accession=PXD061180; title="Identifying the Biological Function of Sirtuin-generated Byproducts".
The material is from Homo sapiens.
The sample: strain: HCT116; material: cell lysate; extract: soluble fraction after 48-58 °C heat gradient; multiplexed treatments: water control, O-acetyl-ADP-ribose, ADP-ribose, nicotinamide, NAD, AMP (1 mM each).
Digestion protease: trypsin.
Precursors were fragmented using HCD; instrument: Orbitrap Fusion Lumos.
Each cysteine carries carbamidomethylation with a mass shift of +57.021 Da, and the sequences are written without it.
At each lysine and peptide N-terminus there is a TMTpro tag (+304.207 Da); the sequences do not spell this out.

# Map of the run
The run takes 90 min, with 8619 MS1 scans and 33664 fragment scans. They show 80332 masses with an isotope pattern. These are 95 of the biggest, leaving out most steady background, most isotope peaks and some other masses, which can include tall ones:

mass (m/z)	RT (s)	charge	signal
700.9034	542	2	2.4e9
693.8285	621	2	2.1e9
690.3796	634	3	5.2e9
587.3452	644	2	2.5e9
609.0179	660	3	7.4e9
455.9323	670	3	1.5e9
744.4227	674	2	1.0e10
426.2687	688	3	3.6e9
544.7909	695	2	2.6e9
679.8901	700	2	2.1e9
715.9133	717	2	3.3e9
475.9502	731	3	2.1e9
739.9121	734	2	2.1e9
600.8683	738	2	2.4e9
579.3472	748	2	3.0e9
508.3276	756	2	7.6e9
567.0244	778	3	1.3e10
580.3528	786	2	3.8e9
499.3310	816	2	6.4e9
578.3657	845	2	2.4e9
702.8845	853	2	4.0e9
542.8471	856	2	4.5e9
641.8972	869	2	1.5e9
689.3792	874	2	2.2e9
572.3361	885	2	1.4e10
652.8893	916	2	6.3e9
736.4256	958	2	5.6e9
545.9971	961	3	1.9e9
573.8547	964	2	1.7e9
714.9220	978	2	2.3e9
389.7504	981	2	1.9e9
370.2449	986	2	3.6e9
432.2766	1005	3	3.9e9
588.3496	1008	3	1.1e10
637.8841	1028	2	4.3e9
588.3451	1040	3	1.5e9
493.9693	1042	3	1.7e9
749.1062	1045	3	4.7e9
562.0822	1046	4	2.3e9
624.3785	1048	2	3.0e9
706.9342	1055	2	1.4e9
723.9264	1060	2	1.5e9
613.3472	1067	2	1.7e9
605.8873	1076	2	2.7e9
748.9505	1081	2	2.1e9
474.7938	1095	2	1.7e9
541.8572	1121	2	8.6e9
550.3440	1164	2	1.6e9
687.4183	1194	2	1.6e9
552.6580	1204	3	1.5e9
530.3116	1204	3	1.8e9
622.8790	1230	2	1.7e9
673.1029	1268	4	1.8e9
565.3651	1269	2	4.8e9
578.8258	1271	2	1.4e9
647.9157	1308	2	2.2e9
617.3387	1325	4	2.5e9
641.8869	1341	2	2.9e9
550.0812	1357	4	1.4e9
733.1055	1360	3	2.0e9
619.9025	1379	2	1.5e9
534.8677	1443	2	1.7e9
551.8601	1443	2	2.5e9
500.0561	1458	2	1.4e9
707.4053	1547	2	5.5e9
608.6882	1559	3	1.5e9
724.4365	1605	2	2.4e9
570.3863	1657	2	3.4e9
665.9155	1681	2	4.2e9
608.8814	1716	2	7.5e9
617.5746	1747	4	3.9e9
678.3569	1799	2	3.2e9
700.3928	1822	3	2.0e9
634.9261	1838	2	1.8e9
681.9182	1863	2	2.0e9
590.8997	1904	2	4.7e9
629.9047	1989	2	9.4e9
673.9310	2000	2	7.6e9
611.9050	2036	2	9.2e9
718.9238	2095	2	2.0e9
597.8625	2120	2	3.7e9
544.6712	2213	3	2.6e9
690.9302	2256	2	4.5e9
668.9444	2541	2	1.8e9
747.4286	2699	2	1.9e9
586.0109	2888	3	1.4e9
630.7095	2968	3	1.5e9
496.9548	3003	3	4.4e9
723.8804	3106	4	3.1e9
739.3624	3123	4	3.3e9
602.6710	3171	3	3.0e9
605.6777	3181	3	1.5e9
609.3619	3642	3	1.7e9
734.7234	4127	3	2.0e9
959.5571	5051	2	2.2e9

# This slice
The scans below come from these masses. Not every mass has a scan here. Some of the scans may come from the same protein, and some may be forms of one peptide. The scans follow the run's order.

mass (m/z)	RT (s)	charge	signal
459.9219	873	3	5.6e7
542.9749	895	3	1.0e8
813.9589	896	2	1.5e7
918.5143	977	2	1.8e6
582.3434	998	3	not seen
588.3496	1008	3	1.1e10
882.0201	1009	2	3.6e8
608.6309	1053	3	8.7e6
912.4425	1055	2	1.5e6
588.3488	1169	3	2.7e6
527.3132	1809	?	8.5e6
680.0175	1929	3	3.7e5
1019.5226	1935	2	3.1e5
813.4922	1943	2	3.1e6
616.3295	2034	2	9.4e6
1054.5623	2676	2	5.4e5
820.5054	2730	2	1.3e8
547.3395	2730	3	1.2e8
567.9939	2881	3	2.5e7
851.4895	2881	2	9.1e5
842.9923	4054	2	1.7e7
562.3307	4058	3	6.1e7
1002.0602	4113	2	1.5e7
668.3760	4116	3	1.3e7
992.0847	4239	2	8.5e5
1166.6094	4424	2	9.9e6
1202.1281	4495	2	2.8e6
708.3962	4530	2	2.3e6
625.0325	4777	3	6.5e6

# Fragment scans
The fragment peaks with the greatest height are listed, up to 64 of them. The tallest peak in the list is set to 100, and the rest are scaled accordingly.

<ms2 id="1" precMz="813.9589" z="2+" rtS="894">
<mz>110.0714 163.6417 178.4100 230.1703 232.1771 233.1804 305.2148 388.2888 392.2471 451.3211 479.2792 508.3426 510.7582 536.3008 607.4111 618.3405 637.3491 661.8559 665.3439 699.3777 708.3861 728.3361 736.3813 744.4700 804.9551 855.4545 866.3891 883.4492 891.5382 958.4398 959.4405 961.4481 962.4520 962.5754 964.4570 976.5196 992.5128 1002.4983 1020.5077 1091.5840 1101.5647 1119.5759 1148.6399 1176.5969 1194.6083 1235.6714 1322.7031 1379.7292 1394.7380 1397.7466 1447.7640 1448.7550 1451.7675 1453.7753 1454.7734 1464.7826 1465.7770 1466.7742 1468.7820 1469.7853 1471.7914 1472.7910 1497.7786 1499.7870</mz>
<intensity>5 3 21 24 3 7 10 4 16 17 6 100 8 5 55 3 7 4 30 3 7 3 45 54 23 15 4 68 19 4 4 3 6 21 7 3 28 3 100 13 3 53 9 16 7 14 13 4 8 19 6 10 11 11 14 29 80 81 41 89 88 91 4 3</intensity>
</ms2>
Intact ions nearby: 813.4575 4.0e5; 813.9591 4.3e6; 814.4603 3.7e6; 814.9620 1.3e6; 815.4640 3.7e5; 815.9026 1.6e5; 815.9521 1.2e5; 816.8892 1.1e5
Peak annotations: Imm-H (110.07); intact tag (305.21); b1+ (392.25); y1+ (451.32); b2+ (479.28); y2+ (508.34); b7++ (510.76); b3+ (536.30); y3+ (607.41); y9++ (618.34); a4+ (637.35); b4+ (665.34); a5+ (708.39); b5+ (736.38); y4+ (744.47); p-H2O++ (804.96); a6+ (855.45); b6+ (883.45); y5+ (891.54); y6+ (962.58); a7+ (992.51); b7-H2O+ (1002.50); b7+ (1020.51); a8+ (1091.58); b8-H2O+ (1101.56); b8+ (1119.58); y8+ (1148.64); b9+ (1176.60); y9+ (1235.67)
Likeliest peptide: SSGEAFHVGK, secure, 99%
From: Alpha-2-HS-glycoprotein (AHSG, P12763, Bos taurus), a common contaminant

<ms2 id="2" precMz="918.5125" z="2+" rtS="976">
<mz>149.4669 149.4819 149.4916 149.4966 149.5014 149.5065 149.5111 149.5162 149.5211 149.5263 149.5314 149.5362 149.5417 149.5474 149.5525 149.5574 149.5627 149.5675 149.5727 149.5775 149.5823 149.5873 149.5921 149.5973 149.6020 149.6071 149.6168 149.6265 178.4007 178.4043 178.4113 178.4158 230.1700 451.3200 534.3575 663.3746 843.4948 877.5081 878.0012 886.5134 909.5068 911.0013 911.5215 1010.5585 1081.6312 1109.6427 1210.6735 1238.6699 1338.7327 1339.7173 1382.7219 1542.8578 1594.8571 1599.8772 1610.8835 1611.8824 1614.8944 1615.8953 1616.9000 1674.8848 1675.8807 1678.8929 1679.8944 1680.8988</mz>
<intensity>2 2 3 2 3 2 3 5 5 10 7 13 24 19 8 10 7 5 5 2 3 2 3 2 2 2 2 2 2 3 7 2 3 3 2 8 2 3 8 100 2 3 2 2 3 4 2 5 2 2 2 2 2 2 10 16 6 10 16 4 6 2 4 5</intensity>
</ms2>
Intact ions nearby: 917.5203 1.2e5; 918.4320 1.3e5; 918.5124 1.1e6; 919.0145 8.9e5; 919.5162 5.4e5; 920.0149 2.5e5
Peak annotations: y1+ (451.32); y2-CH4SO+ (534.36); b3+ (663.37); p-CH4SO++ (886.51); p-H2O++ (909.51); b6+ (1010.56); a8+ (1210.67); b8+ (1238.67)
Likeliest peptide: RSDLYAVEM(ox)K, probable, 90%
From: Omega-amidase NIT2 (NIT2, Q9NQR4)

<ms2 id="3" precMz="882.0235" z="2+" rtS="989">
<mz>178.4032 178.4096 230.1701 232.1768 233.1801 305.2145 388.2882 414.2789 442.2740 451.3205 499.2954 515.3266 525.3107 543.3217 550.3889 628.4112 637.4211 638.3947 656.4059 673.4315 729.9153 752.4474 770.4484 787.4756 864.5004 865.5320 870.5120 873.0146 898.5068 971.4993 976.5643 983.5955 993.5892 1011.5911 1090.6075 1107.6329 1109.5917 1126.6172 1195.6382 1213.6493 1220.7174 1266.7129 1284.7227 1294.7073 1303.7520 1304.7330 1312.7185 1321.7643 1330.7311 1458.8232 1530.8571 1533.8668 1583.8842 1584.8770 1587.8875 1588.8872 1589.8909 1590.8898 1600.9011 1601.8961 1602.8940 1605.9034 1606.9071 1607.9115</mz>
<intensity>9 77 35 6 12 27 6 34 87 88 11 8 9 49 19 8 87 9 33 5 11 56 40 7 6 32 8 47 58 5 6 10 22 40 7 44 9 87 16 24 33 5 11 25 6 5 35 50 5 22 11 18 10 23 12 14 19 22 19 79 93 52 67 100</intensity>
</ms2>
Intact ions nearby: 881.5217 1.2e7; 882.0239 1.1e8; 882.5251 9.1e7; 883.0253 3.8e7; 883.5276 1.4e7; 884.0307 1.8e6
Peak annotations: intact tag (305.21); a1+ (414.28); b1+ (442.27); y1+ (451.32); a2+ (515.33); b2-H2O+ (525.31); b2+ (543.32); y2+ (550.39); a3+ (628.41); y3+ (637.42); b3-H2O+ (638.39); b3+ (656.41); y4+ (752.45); b4+ (770.45); y5+ (865.53); a5+ (870.51); p-H2O++ (873.01); b5+ (898.51); y6-NH3+ (976.56); a6+ (983.60); y6+ (993.59); b6+ (1011.59); y7-NH3+ (1090.61); y7+ (1107.63); b7-NH3+ (1109.59); b7+ (1126.62); b8-H2O+ (1195.64); b8+ (1213.65); y8+ (1220.72); a9+ (1284.72); b9-H2O+ (1294.71); y9-H2O+ (1303.75); y9-NH3+ (1304.73); b9+ (1312.72); y9+ (1321.76)
Likeliest peptide: HTLNQIDSVK, secure, 99%
From: Alpha-2-HS-glycoprotein (AHSG, P12763, Bos taurus), a common contaminant

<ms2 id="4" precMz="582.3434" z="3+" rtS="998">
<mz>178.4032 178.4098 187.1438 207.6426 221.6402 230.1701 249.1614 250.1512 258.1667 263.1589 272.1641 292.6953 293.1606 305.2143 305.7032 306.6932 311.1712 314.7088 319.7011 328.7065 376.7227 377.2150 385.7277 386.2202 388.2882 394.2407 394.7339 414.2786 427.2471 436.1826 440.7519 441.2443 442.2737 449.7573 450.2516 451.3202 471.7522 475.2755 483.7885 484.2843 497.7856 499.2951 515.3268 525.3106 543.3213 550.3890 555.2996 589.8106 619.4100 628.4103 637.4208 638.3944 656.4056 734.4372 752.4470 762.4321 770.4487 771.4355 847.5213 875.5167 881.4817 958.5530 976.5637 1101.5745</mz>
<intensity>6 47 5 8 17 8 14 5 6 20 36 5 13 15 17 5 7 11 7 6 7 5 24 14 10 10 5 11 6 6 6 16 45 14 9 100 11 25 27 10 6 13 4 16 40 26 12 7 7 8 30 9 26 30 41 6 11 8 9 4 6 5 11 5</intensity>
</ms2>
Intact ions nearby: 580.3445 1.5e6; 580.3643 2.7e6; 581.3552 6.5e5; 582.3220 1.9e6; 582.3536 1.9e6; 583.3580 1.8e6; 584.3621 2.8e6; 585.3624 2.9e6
Peak annotations: no assignments
Likeliest peptide: not identified

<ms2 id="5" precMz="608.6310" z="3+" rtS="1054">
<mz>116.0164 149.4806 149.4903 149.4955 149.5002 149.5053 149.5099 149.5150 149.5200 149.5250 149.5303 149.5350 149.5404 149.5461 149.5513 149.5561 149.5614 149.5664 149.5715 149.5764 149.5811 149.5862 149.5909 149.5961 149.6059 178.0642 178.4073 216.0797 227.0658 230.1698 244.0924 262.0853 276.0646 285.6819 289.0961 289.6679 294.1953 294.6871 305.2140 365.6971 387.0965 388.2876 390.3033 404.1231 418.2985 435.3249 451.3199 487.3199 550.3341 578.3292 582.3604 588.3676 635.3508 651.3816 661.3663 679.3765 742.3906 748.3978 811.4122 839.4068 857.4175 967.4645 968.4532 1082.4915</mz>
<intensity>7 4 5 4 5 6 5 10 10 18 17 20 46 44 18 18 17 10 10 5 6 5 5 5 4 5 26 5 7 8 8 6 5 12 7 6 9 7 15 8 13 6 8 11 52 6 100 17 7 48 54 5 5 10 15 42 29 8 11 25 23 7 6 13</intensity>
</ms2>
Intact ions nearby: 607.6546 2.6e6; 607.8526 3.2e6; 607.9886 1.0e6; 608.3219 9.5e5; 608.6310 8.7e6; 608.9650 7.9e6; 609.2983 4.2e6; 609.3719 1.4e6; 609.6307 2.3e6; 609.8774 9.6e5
Peak annotations: internal QD (244.09); internal CT (262.09); internal DC (276.06); internal CQ (289.10); intact tag (305.21); a1+ (390.30); internal CQD (404.12); b1+ (418.30); y1+ (451.32); a2+ (550.33); b2+ (578.33); y2+ (582.36); a3+ (651.38); b3-H2O+ (661.37); b3+ (679.38); y3+ (742.39); a4+ (811.41); b4+ (839.41); y4+ (857.42); b5+ (967.46); y5-NH3+ (968.45); b6+ (1082.49)
Likeliest peptide: LCTCQDCMK, secure, 99%
From: Putative E3 ubiquitin-protein ligase UBR7 (UBR7, Q8N806)

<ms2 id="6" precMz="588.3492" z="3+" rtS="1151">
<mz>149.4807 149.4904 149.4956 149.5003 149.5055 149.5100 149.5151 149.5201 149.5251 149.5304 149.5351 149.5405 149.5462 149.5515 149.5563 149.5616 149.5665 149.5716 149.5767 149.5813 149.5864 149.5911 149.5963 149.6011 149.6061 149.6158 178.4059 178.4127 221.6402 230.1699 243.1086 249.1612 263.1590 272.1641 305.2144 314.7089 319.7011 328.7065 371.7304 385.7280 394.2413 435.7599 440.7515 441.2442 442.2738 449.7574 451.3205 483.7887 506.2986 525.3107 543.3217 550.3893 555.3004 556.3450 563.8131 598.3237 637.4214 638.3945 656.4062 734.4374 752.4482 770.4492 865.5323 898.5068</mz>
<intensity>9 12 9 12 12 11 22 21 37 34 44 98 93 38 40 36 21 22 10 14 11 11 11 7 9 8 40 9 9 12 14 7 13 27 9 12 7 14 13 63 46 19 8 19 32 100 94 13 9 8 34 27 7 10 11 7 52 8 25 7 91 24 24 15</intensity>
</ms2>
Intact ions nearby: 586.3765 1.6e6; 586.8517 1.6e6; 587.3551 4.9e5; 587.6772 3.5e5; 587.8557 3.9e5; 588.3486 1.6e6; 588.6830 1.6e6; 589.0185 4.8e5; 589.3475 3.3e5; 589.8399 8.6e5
Same neutral mass as scan 3, in a different charge state, but 3 min later. Recurring here: that scan's b3+, b4+, b5+, y1+, y2+, y3+, y4+ and y5+.
Peak annotations: b1++ (221.64); internal NQ (243.11); b2-H2O++ (263.16); b2++ (272.16); intact tag (305.21); b3-H2O++ (319.70); b3++ (328.71); b4++ (385.73); b5-H2O++ (440.75); b5-NH3++ (441.24); b1+ (442.27); b5++ (449.76); y1+ (451.32); b6++ (506.30); b2-H2O+ (525.31); b2+ (543.32); y2+ (550.39); b7-NH3++ (555.30); b7++ (563.81); b8-H2O++ (598.32); y3+ (637.42); b3-H2O+ (638.39); b3+ (656.41); y4-H2O+ (734.44); y4+ (752.45); b4+ (770.45); y5+ (865.53); b5+ (898.51)
Likeliest peptide: HTLNQIDSVK, secure, 99%
From: Alpha-2-HS-glycoprotein (AHSG, P12763, Bos taurus), a common contaminant

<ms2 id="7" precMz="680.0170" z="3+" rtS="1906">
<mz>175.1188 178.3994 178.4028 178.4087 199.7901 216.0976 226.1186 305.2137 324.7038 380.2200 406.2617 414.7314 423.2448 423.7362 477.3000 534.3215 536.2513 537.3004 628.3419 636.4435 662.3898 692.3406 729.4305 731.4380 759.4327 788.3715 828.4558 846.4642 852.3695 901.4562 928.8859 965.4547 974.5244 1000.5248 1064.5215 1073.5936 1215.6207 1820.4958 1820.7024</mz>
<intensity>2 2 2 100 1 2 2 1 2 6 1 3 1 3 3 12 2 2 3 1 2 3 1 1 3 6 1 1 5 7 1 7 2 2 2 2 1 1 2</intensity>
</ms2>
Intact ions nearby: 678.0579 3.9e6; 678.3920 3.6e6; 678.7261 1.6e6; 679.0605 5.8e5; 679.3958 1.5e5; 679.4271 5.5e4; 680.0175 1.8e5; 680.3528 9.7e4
Peak annotations: y1+ (175.12); internal AGP (226.12); intact tag (305.21); b1+ (406.26); b2+ (477.30); b3+ (534.32); y4+ (536.25); y6-CH4SO+ (628.34); y6+ (692.34); a5+ (731.44); b5+ (759.43); y7-CH4SO+ (788.37); b6-H2O+ (828.46); b6+ (846.46); y7+ (852.37); y8-CH4SO+ (901.46); y8+ (965.45); b7+ (974.52); y9-CH4SO+ (1000.52); y9+ (1064.52); b8+ (1073.59); y11-CH4SO+ (1215.62)
Likeliest peptide: TAGPQSQVLCGVVM(ox)DR, secure, 99%
From: Alpha-adducin (ADD1, P35611)

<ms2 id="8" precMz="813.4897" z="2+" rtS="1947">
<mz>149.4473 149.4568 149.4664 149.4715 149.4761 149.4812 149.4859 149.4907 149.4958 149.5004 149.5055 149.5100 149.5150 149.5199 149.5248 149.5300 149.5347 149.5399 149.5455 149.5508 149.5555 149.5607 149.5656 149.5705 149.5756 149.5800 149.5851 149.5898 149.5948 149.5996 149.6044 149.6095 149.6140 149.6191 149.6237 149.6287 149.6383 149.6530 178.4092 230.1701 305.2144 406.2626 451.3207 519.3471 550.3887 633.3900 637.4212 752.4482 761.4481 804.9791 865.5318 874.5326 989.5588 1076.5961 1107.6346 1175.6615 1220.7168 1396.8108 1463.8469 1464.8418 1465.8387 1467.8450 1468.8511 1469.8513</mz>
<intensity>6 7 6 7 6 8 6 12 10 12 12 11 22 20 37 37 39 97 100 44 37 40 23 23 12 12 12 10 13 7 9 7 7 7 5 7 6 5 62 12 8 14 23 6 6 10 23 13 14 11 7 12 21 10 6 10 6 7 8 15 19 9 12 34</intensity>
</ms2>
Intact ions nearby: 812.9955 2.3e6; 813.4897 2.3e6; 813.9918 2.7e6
Compared with scan 6, the neutral mass is about 137.06 Da lighter. Recurring here: that scan's y1+, y2+, y3+, y4+ and y5+. Moved by the same mass: scan 6's b2+ to 406.26 (b1+ here), b3+ to 519.35 (b2+ here), b4+ to 633.39 (b3+ here), b5+ to 761.45 (b4+ here).
Peak annotations: intact tag (305.21); b1+ (406.26); y1+ (451.32); b2+ (519.35); y2+ (550.39); b3+ (633.39); y3+ (637.42); y4+ (752.45); b4+ (761.45); p-NH3++ (804.98); y5+ (865.53); b5+ (874.53); b6+ (989.56); b7+ (1076.60); y7+ (1107.63); b8+ (1175.66); y8+ (1220.72)
Likeliest peptide: TLNQIDSVK, secure, 99%
From: Alpha-2-HS-glycoprotein (AHSG, P12763, Bos taurus), a common contaminant

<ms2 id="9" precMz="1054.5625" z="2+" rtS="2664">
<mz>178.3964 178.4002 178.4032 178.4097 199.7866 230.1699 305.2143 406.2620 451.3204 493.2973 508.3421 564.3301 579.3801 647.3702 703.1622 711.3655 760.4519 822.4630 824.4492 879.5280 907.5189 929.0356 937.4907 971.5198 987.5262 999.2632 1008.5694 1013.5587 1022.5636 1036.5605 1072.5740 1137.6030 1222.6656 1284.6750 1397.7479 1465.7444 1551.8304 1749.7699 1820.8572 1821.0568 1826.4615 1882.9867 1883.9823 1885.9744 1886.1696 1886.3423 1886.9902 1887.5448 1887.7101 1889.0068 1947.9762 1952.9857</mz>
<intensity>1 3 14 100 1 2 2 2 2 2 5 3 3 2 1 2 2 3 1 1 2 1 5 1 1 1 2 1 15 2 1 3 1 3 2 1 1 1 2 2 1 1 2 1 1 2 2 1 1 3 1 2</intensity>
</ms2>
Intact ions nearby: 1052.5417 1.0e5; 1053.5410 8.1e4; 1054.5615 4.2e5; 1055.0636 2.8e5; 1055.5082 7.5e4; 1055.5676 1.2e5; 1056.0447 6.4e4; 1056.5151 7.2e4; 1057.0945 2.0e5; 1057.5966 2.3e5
Peak annotations: intact tag (305.21); b1+ (406.26); y1+ (451.32); b2+ (493.30); y2+ (508.34); b3+ (564.33); y3+ (579.38); b4-CH4SO+ (647.37); b4+ (711.37); b5-CH4SO+ (760.45); y5+ (822.46); b5+ (824.45); b6-CH4SO+ (907.52); y6+ (937.49); b6+ (971.52); b7-CH4SO+ (1008.57); p-CH4SO++ (1022.56); y7+ (1036.56); b7+ (1072.57); y8+ (1137.60); b9-CH4SO+ (1222.67); y9+ (1284.68); y10+ (1397.75); b11-CH4SO+ (1465.74); y12-CH4SO+ (1551.83)
Likeliest peptide: TSAM(ox)LFTVDNEAGK, secure, 99%
From: Alanine--tRNA ligase, cytoplasmic (AARS1, P49588)

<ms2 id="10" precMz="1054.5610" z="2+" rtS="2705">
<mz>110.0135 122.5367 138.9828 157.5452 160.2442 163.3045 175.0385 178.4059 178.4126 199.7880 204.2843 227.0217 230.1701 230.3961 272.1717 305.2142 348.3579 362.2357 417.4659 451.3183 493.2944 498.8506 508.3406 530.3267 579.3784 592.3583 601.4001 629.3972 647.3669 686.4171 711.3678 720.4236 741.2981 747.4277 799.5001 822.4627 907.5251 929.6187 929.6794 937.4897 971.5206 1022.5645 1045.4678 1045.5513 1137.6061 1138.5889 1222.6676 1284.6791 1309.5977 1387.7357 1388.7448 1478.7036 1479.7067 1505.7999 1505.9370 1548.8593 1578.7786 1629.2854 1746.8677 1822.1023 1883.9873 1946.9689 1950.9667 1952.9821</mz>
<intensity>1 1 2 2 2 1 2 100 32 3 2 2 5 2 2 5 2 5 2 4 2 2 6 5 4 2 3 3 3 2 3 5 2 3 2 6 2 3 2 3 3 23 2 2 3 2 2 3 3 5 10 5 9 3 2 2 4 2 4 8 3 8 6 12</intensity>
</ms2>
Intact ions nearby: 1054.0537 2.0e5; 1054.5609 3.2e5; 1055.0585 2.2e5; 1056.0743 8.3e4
The same precursor as scan 9. Recurring here: that scan's b6+, y1+, y2+, y3+, y5+, y6+, y8+ and y9+.
Peak annotations: intact tag (305.21); y1+ (451.32); b2+ (493.29); y2+ (508.34); y3+ (579.38); b4-CH4SO+ (647.37); b4+ (711.37); y5+ (822.46); b6-CH4SO+ (907.53); y6+ (937.49); b6+ (971.52); p-CH4SO++ (1022.56); p-H2O++ (1045.55); y8+ (1137.61); b9-CH4SO+ (1222.67); y9+ (1284.68)
Likeliest peptide: TSAM(ox)LFTVDNEAGK, probable, 90%
From: Alanine--tRNA ligase, cytoplasmic (AARS1, P49588)

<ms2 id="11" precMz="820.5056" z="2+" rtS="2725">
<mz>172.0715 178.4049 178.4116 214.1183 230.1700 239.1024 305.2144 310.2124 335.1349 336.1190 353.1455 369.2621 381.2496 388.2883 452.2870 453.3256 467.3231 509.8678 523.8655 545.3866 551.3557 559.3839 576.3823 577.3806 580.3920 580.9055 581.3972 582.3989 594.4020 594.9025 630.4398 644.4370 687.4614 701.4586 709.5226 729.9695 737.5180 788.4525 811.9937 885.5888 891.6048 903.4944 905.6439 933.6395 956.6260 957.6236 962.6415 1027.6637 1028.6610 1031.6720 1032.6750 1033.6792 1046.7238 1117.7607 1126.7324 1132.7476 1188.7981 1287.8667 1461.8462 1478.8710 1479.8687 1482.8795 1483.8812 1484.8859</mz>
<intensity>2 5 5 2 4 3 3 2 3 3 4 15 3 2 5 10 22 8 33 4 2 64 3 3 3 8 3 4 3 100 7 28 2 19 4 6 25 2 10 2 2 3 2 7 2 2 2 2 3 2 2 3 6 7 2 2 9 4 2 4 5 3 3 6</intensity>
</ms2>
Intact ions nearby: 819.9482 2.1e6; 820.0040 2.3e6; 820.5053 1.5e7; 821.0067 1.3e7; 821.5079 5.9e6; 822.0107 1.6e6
Peak annotations: internal NG (172.07); internal VN (214.12); y2+ (239.10); intact tag (305.21); internal PVI (310.21); y3-H2O+ (335.13); y3-NH3+ (336.12); y3+ (353.15); internal PVIA (381.25); internal PVIAA (452.29); internal PVIAAV (551.36); b5++ (559.38); b6++ (594.90); b7++ (644.44); b8++ (701.46); a1+ (709.52); b9++ (729.97); b1+ (737.52); p-NH3++ (811.99); y9+ (903.49); a3+ (905.64); b3+ (933.64); b4+ (1046.72); b5+ (1117.76); b6+ (1188.80); b7+ (1287.87)
Likeliest peptide: KPVIAAVNGY, secure, 99%
From: Enoyl-CoA hydratase, mitochondrial (ECHS1, P30084)

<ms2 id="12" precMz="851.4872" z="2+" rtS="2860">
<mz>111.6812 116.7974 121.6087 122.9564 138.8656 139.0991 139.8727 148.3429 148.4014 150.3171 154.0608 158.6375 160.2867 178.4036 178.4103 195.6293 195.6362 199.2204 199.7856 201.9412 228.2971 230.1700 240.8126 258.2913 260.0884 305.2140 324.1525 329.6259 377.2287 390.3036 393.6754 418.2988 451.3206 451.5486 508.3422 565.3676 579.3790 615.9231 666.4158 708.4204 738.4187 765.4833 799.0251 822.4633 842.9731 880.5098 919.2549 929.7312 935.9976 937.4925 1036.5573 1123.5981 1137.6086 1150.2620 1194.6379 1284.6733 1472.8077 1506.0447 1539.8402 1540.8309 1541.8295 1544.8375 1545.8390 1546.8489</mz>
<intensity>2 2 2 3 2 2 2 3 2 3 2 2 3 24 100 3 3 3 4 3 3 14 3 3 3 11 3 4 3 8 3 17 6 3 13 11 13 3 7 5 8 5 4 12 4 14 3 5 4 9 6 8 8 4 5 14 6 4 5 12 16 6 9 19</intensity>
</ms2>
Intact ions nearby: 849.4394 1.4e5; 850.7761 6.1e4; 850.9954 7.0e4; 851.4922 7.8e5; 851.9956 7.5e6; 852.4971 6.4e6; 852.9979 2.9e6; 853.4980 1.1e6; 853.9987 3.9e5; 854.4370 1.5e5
Compared with scan 10, this peptide measures about 406.15 Da lighter. Recurring here: scan 10's y1+, y2+, y3+, y5+, y6+, y8+ and y9+. Moved by the same mass: scan 10's b6+ to 565.37 (b2+ here).
Peak annotations: intact tag (305.21); a1+ (390.30); b1+ (418.30); y1+ (451.32); y2+ (508.34); b2+ (565.37); y3+ (579.38); b3+ (666.42); y4+ (708.42); b4+ (765.48); y5+ (822.46); p-NH3++ (842.97); b5+ (880.51); y6+ (937.49); y7+ (1036.56); b7+ (1123.60); y8+ (1137.61); b8+ (1194.64); y9+ (1284.67)
Likeliest peptide: LFTVDNEAGK, secure, 99%
From: Alanine--tRNA ligase, cytoplasmic (AARS1, P49588)

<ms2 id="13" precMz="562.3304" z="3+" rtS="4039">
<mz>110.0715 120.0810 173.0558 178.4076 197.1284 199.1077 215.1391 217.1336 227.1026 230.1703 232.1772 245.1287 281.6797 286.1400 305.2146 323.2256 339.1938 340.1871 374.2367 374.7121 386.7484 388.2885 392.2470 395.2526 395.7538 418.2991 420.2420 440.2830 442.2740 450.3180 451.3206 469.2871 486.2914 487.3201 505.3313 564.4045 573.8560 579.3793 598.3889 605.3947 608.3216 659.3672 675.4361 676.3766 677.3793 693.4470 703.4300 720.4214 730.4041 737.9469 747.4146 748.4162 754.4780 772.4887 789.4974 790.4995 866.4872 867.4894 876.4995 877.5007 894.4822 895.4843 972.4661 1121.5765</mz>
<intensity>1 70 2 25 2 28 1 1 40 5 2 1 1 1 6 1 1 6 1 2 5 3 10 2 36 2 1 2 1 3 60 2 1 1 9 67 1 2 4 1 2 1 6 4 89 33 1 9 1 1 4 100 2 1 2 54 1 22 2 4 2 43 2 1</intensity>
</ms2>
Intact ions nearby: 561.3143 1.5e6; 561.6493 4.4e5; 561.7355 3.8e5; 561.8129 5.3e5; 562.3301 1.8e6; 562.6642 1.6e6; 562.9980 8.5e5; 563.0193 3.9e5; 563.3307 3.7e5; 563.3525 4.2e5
Peak annotations: Imm-F (120.08); internal GD (173.06); internal PE-CO (199.11); internal FP-CO (217.13); internal PE (227.10); internal FP (245.13); internal LGD (286.14); intact tag (305.21); internal PEL (340.19); y4-H2O++ (386.75); b1+ (392.25); y4++ (395.75); y1+ (451.32); y5++ (469.29); b2-H2O+ (487.32); b2+ (505.33); y2+ (564.40); b4-H2O+ (659.37); y3-H2O+ (675.44); b4+ (677.38); y3+ (693.45); a5+ (720.42); b5-H2O+ (730.40); b5+ (748.42); y4-H2O+ (772.49); y4+ (790.50); a6+ (867.49); b6+ (895.48); b8+ (1121.58)
Likeliest peptide: SLGDAFPELK, secure, 99%
From: Alanine--tRNA ligase, cytoplasmic (AARS1, P49588)

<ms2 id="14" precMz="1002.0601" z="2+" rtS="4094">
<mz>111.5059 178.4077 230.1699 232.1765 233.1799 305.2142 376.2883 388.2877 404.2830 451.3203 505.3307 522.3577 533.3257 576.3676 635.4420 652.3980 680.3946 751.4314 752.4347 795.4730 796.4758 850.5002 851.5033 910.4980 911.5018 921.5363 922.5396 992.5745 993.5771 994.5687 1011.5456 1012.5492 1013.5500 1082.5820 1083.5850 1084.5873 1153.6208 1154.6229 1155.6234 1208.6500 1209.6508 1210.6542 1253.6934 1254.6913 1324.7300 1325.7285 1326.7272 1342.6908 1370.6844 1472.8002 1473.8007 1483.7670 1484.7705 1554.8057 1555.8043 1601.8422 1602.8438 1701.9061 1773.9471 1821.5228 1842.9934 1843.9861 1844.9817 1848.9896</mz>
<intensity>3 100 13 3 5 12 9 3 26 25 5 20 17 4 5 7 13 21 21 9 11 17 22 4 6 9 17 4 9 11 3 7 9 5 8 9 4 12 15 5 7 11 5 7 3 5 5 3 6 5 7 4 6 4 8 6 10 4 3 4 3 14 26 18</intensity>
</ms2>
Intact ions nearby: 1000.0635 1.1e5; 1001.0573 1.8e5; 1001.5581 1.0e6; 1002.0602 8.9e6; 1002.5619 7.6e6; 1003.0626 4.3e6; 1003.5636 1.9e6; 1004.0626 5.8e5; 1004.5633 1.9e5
Peak annotations: intact tag (305.21); a1+ (376.29); b1+ (404.28); y1+ (451.32); a2+ (505.33); y2+ (522.36); b2+ (533.33); y3+ (635.44); a3+ (652.40); b3+ (680.39); b4+ (751.43); y4+ (795.47); b5+ (850.50); y5+ (910.50); b6+ (921.54); b7+ (992.57); y6+ (1011.55); y7+ (1082.58); y8+ (1153.62); b9+ (1208.65); b9+ 13C (1209.65)
Likeliest peptide: VEFAVAATDCIAK, secure, 99%
From: Alpha-2-HS-glycoprotein (AHSG, P12763, Bos taurus), a common contaminant

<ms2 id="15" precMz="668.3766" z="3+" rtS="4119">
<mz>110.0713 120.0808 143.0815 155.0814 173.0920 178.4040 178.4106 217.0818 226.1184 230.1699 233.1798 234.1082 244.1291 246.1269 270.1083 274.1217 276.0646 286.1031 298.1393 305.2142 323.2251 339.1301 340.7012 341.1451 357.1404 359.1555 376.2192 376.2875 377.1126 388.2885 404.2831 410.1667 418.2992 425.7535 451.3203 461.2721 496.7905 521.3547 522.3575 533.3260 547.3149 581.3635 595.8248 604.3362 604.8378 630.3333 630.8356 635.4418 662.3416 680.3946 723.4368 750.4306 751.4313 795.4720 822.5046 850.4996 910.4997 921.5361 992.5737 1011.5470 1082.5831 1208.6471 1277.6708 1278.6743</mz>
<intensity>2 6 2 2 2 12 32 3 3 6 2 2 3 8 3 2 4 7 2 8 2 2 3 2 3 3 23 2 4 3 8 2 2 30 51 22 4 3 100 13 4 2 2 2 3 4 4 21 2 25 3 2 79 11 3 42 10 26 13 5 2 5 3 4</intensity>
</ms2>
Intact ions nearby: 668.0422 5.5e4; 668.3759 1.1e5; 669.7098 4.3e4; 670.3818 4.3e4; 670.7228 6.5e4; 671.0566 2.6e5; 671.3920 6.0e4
Same neutral mass as scan 14, at another charge and at about the same time. Recurring here: that scan's b9+, y1+, y2+, y3+, y4+, y5+, y6+ and y7+.
Peak annotations: Imm-F (120.08); internal AA (143.08); internal AT-H2O (155.08); internal AT (173.09); internal TD (217.08); internal AAT-H2O (226.12); internal AAT (244.13); internal CI-CO (246.13); internal CI (274.12); internal DC (276.06); intact tag (305.21); internal AATD (359.16); a1+ (376.29); internal TDC (377.11); b1+ (404.28); y1+ (451.32); y2+ (522.36); b2+ (533.33); y3+ (635.44); b3+ (680.39); a4+ (723.44); b4+ (751.43); y4+ (795.47); a5+ (822.50); b5+ (850.50); y5+ (910.50); b6+ (921.54); b7+ (992.57); y6+ (1011.55); y7+ (1082.58); b9+ (1208.65)
Likeliest peptide: VEFAVAATDCIAK, secure, 99%
From: Alpha-2-HS-glycoprotein (AHSG, P12763, Bos taurus), a common contaminant

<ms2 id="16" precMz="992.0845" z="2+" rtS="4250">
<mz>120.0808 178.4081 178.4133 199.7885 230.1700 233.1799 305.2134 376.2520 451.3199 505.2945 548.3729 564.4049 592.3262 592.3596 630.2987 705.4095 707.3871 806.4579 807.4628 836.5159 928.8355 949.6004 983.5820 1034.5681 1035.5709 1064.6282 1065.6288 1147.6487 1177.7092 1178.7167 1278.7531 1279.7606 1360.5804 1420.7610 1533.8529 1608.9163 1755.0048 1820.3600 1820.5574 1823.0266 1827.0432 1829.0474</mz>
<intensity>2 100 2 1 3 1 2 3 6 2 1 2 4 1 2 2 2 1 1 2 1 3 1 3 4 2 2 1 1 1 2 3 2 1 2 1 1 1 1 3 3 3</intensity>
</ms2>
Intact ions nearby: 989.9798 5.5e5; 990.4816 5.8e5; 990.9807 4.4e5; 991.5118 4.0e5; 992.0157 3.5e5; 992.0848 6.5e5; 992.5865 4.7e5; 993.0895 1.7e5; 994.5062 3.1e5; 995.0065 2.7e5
Peak annotations: intact tag (305.21); b1+ (376.25); y1+ (451.32); b2+ (505.29); y2+ (564.40); b3+ (592.33); b4+ (705.41); b5+ (806.46); b5+ 13C (807.46); y5+ (836.52); y6+ (949.60); b7+ (1034.57); b7+ 13C (1035.57); y7+ (1064.63); y7+ 13C (1065.63); b8+ (1147.65); y8+ (1177.71); y8+ 13C (1178.72); y9+ (1278.75); y9+ 13C (1279.76)
Likeliest peptide: AESITLDLGSQIK, secure, 99%
From: Tumor necrosis factor alpha-induced protein 2 (TNFAIP2, Q03169)

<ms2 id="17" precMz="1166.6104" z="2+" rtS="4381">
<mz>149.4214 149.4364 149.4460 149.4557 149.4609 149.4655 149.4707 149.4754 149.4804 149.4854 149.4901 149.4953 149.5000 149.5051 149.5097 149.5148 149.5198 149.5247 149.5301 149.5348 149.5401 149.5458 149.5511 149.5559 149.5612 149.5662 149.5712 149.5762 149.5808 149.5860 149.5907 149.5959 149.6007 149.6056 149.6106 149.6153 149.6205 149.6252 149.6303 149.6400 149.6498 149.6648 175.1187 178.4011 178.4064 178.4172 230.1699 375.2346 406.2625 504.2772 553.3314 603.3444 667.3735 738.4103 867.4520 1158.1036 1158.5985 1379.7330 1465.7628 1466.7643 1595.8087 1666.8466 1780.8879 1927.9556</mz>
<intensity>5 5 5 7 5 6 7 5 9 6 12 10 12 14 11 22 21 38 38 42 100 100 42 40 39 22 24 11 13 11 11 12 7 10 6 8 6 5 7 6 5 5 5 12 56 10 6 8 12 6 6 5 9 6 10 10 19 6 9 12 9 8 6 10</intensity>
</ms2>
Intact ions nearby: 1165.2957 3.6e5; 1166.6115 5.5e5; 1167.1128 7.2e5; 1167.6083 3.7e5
Peak annotations: y1+ (175.12); y3+ (375.23); b1+ (406.26); y4+ (504.28); b2+ (553.33); y5+ (603.34); b3+ (667.37); b4+ (738.41); b5+ (867.45); p-NH3++ (1158.10); p-NH3++ 13C (1158.60); y13+ (1465.76); y13+ 13C (1466.76)
Likeliest peptide: TFNAESNGSYLQLVEISR, probable, 90%
From: Alpha-2-HS-glycoprotein (AHSG, P12763, Bos taurus), a common contaminant

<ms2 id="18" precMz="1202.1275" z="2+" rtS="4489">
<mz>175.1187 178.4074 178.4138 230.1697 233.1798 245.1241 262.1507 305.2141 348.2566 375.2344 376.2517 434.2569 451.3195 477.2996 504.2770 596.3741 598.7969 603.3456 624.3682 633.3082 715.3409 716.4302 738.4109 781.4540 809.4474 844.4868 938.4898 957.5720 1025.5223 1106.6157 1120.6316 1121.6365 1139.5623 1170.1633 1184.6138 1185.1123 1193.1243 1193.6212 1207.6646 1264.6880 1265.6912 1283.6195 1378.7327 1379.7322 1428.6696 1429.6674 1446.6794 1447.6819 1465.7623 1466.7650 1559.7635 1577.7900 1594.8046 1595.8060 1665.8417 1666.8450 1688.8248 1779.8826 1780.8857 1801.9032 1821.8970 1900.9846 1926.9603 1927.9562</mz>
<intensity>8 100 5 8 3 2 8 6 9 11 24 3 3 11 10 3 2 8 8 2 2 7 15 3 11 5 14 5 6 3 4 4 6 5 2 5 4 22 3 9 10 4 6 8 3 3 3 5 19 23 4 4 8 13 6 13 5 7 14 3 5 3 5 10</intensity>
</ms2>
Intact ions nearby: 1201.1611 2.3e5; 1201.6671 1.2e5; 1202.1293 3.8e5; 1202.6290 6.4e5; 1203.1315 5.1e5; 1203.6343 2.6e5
Compared with scan 17, this peptide measures about 71.03 Da heavier. Shared peaks include that scan's y1+, y3+, y4+, y5+ and y13+. Moved by the same mass: that scan's b1+ to 477.30 (b2+ here), b2+ to 624.37 (b3+ here), b3+ to 738.41 (b4+ here), b4+ to 809.45 (b5+ here), b5+ to 938.49 (b6+ here).
Peak annotations: y1+ (175.12); y2-NH3+ (245.12); y2+ (262.15); intact tag (305.21); a1+ (348.26); y3+ (375.23); b1+ (376.25); b2+ (477.30); y4+ (504.28); a3+ (596.37); y5+ (603.35); b3+ (624.37); y6+ (716.43); b4+ (738.41); a5+ (781.45); b5+ (809.45); y7+ (844.49); b6+ (938.49); y8+ (957.57); b7+ (1025.52); y9+ (1120.63); y9+ 13C (1121.64); b8+ (1139.56); p-H2O++ (1193.12); p-NH3++ (1193.62); y10+ (1207.66); y11+ (1264.69); y11+ 13C (1265.69); b10+ (1283.62); y12+ (1378.73); y12+ 13C (1379.73); b11-H2O+ (1428.67); b11-H2O+ 13C (1429.67); b11+ (1446.68); b11+ 13C (1447.68); y13+ (1465.76); y13+ 13C (1466.77); b12+ (1559.76); y14-NH3+ (1577.79); y14+ (1594.80); y14+ 13C (1595.81); y15+ (1665.84); y16+ (1779.88); y16+ 13C (1780.89); y17+ (1926.96); y17+ 13C (1927.96)
Likeliest peptide: ATFNAESNGSYLQLVEISR, secure, 99%
From: Alpha-2-HS-glycoprotein (AHSG, P12763, Bos taurus), a common contaminant

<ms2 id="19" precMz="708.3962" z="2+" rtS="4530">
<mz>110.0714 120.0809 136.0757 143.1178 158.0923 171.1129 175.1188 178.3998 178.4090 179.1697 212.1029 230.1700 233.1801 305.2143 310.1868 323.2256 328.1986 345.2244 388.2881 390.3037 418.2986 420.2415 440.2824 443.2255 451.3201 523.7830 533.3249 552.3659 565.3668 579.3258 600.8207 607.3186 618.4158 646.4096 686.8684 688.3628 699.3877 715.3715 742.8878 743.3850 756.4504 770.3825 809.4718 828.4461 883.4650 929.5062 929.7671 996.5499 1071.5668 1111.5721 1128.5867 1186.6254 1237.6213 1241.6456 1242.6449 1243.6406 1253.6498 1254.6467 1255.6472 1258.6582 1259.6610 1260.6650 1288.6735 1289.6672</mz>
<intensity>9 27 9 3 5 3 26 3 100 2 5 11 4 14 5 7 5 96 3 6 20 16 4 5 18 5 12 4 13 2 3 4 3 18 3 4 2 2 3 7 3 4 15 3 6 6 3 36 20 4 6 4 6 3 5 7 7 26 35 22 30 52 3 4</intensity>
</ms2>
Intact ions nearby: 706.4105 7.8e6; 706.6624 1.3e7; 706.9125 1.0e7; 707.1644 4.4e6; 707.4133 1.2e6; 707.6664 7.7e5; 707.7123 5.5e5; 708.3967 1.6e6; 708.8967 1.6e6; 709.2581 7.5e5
Peak annotations: Imm-F (120.08); Imm-Y (136.08); y1-NH3+ (158.09); y1+ (175.12); intact tag (305.21); y3-NH3+ (328.20); y3+ (345.22); b1+ (420.24); y4-NH3+ (443.23); b2+ (533.32); y5+ (607.32); a3+ (618.42); b3+ (646.41); p-H2O++ (699.39); y6+ (770.38); b4+ (809.47); y7+ (883.47); y8+ (996.55); b6+ (1071.57); b7+ (1128.59)
Likeliest peptide: DLLYFDGLR, secure, 99%
From: Plakophilin-3 (PKP3, Q9Y446)

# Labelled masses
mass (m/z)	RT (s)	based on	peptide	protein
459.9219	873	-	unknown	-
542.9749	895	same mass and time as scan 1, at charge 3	SSGEAFHVGK	AHSG of Bos taurus, a contaminant
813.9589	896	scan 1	SSGEAFHVGK	AHSG of Bos taurus, a contaminant
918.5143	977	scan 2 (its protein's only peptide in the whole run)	RSDLYAVEM(ox)K	NIT2 (rests on one peptide)
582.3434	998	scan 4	unknown	-
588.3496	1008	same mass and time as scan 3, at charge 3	HTLNQIDSVK	AHSG of Bos taurus, a contaminant
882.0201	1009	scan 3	HTLNQIDSVK	AHSG of Bos taurus, a contaminant
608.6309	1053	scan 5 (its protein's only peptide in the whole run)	LCTCQDCMK	UBR7 (rests on one peptide)
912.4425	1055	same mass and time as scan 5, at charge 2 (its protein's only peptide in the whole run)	LCTCQDCMK	UBR7 (rests on one peptide)
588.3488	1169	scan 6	HTLNQIDSVK	AHSG of Bos taurus, a contaminant
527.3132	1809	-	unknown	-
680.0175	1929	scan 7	TAGPQSQVLCGVVM(ox)DR	ADD1
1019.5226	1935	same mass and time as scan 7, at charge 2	TAGPQSQVLCGVVM(ox)DR	ADD1
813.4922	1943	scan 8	TLNQIDSVK	AHSG of Bos taurus, a contaminant
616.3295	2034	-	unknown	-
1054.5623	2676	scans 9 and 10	TSAM(ox)LFTVDNEAGK	AARS1
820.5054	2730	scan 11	KPVIAAVNGY	ECHS1
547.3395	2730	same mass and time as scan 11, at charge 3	KPVIAAVNGY	ECHS1
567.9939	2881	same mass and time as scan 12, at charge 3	LFTVDNEAGK	AARS1
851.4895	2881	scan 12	LFTVDNEAGK	AARS1
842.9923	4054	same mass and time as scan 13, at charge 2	SLGDAFPELK	AARS1
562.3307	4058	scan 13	SLGDAFPELK	AARS1
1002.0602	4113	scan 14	VEFAVAATDCIAK	AHSG of Bos taurus, a contaminant
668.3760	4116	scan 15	VEFAVAATDCIAK	AHSG of Bos taurus, a contaminant
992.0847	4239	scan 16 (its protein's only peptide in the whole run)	AESITLDLGSQIK	TNFAIP2 (rests on one peptide)
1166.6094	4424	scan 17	TFNAESNGSYLQLVEISR	AHSG of Bos taurus, a contaminant
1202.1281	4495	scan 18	ATFNAESNGSYLQLVEISR	AHSG of Bos taurus, a contaminant
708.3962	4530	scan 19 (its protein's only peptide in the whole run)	DLLYFDGLR	PKP3 (rests on one peptide)
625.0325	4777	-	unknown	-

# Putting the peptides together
- Scans 1, 3, 6, 8, 14, 15, 17 and 18: 6 peptides of Alpha-2-HS-glycoprotein (AHSG, P12763, Bos taurus), a common contaminant. These scans cover residues 58-67, 169-187, 199-211 and 324-333 of its 359 residues.
- Scans 9, 10, 12 and 13: 3 peptides of Alanine--tRNA ligase, cytoplasmic (AARS1, P49588). These scans cover residues 356-365 and 885-898 of its 968 residues.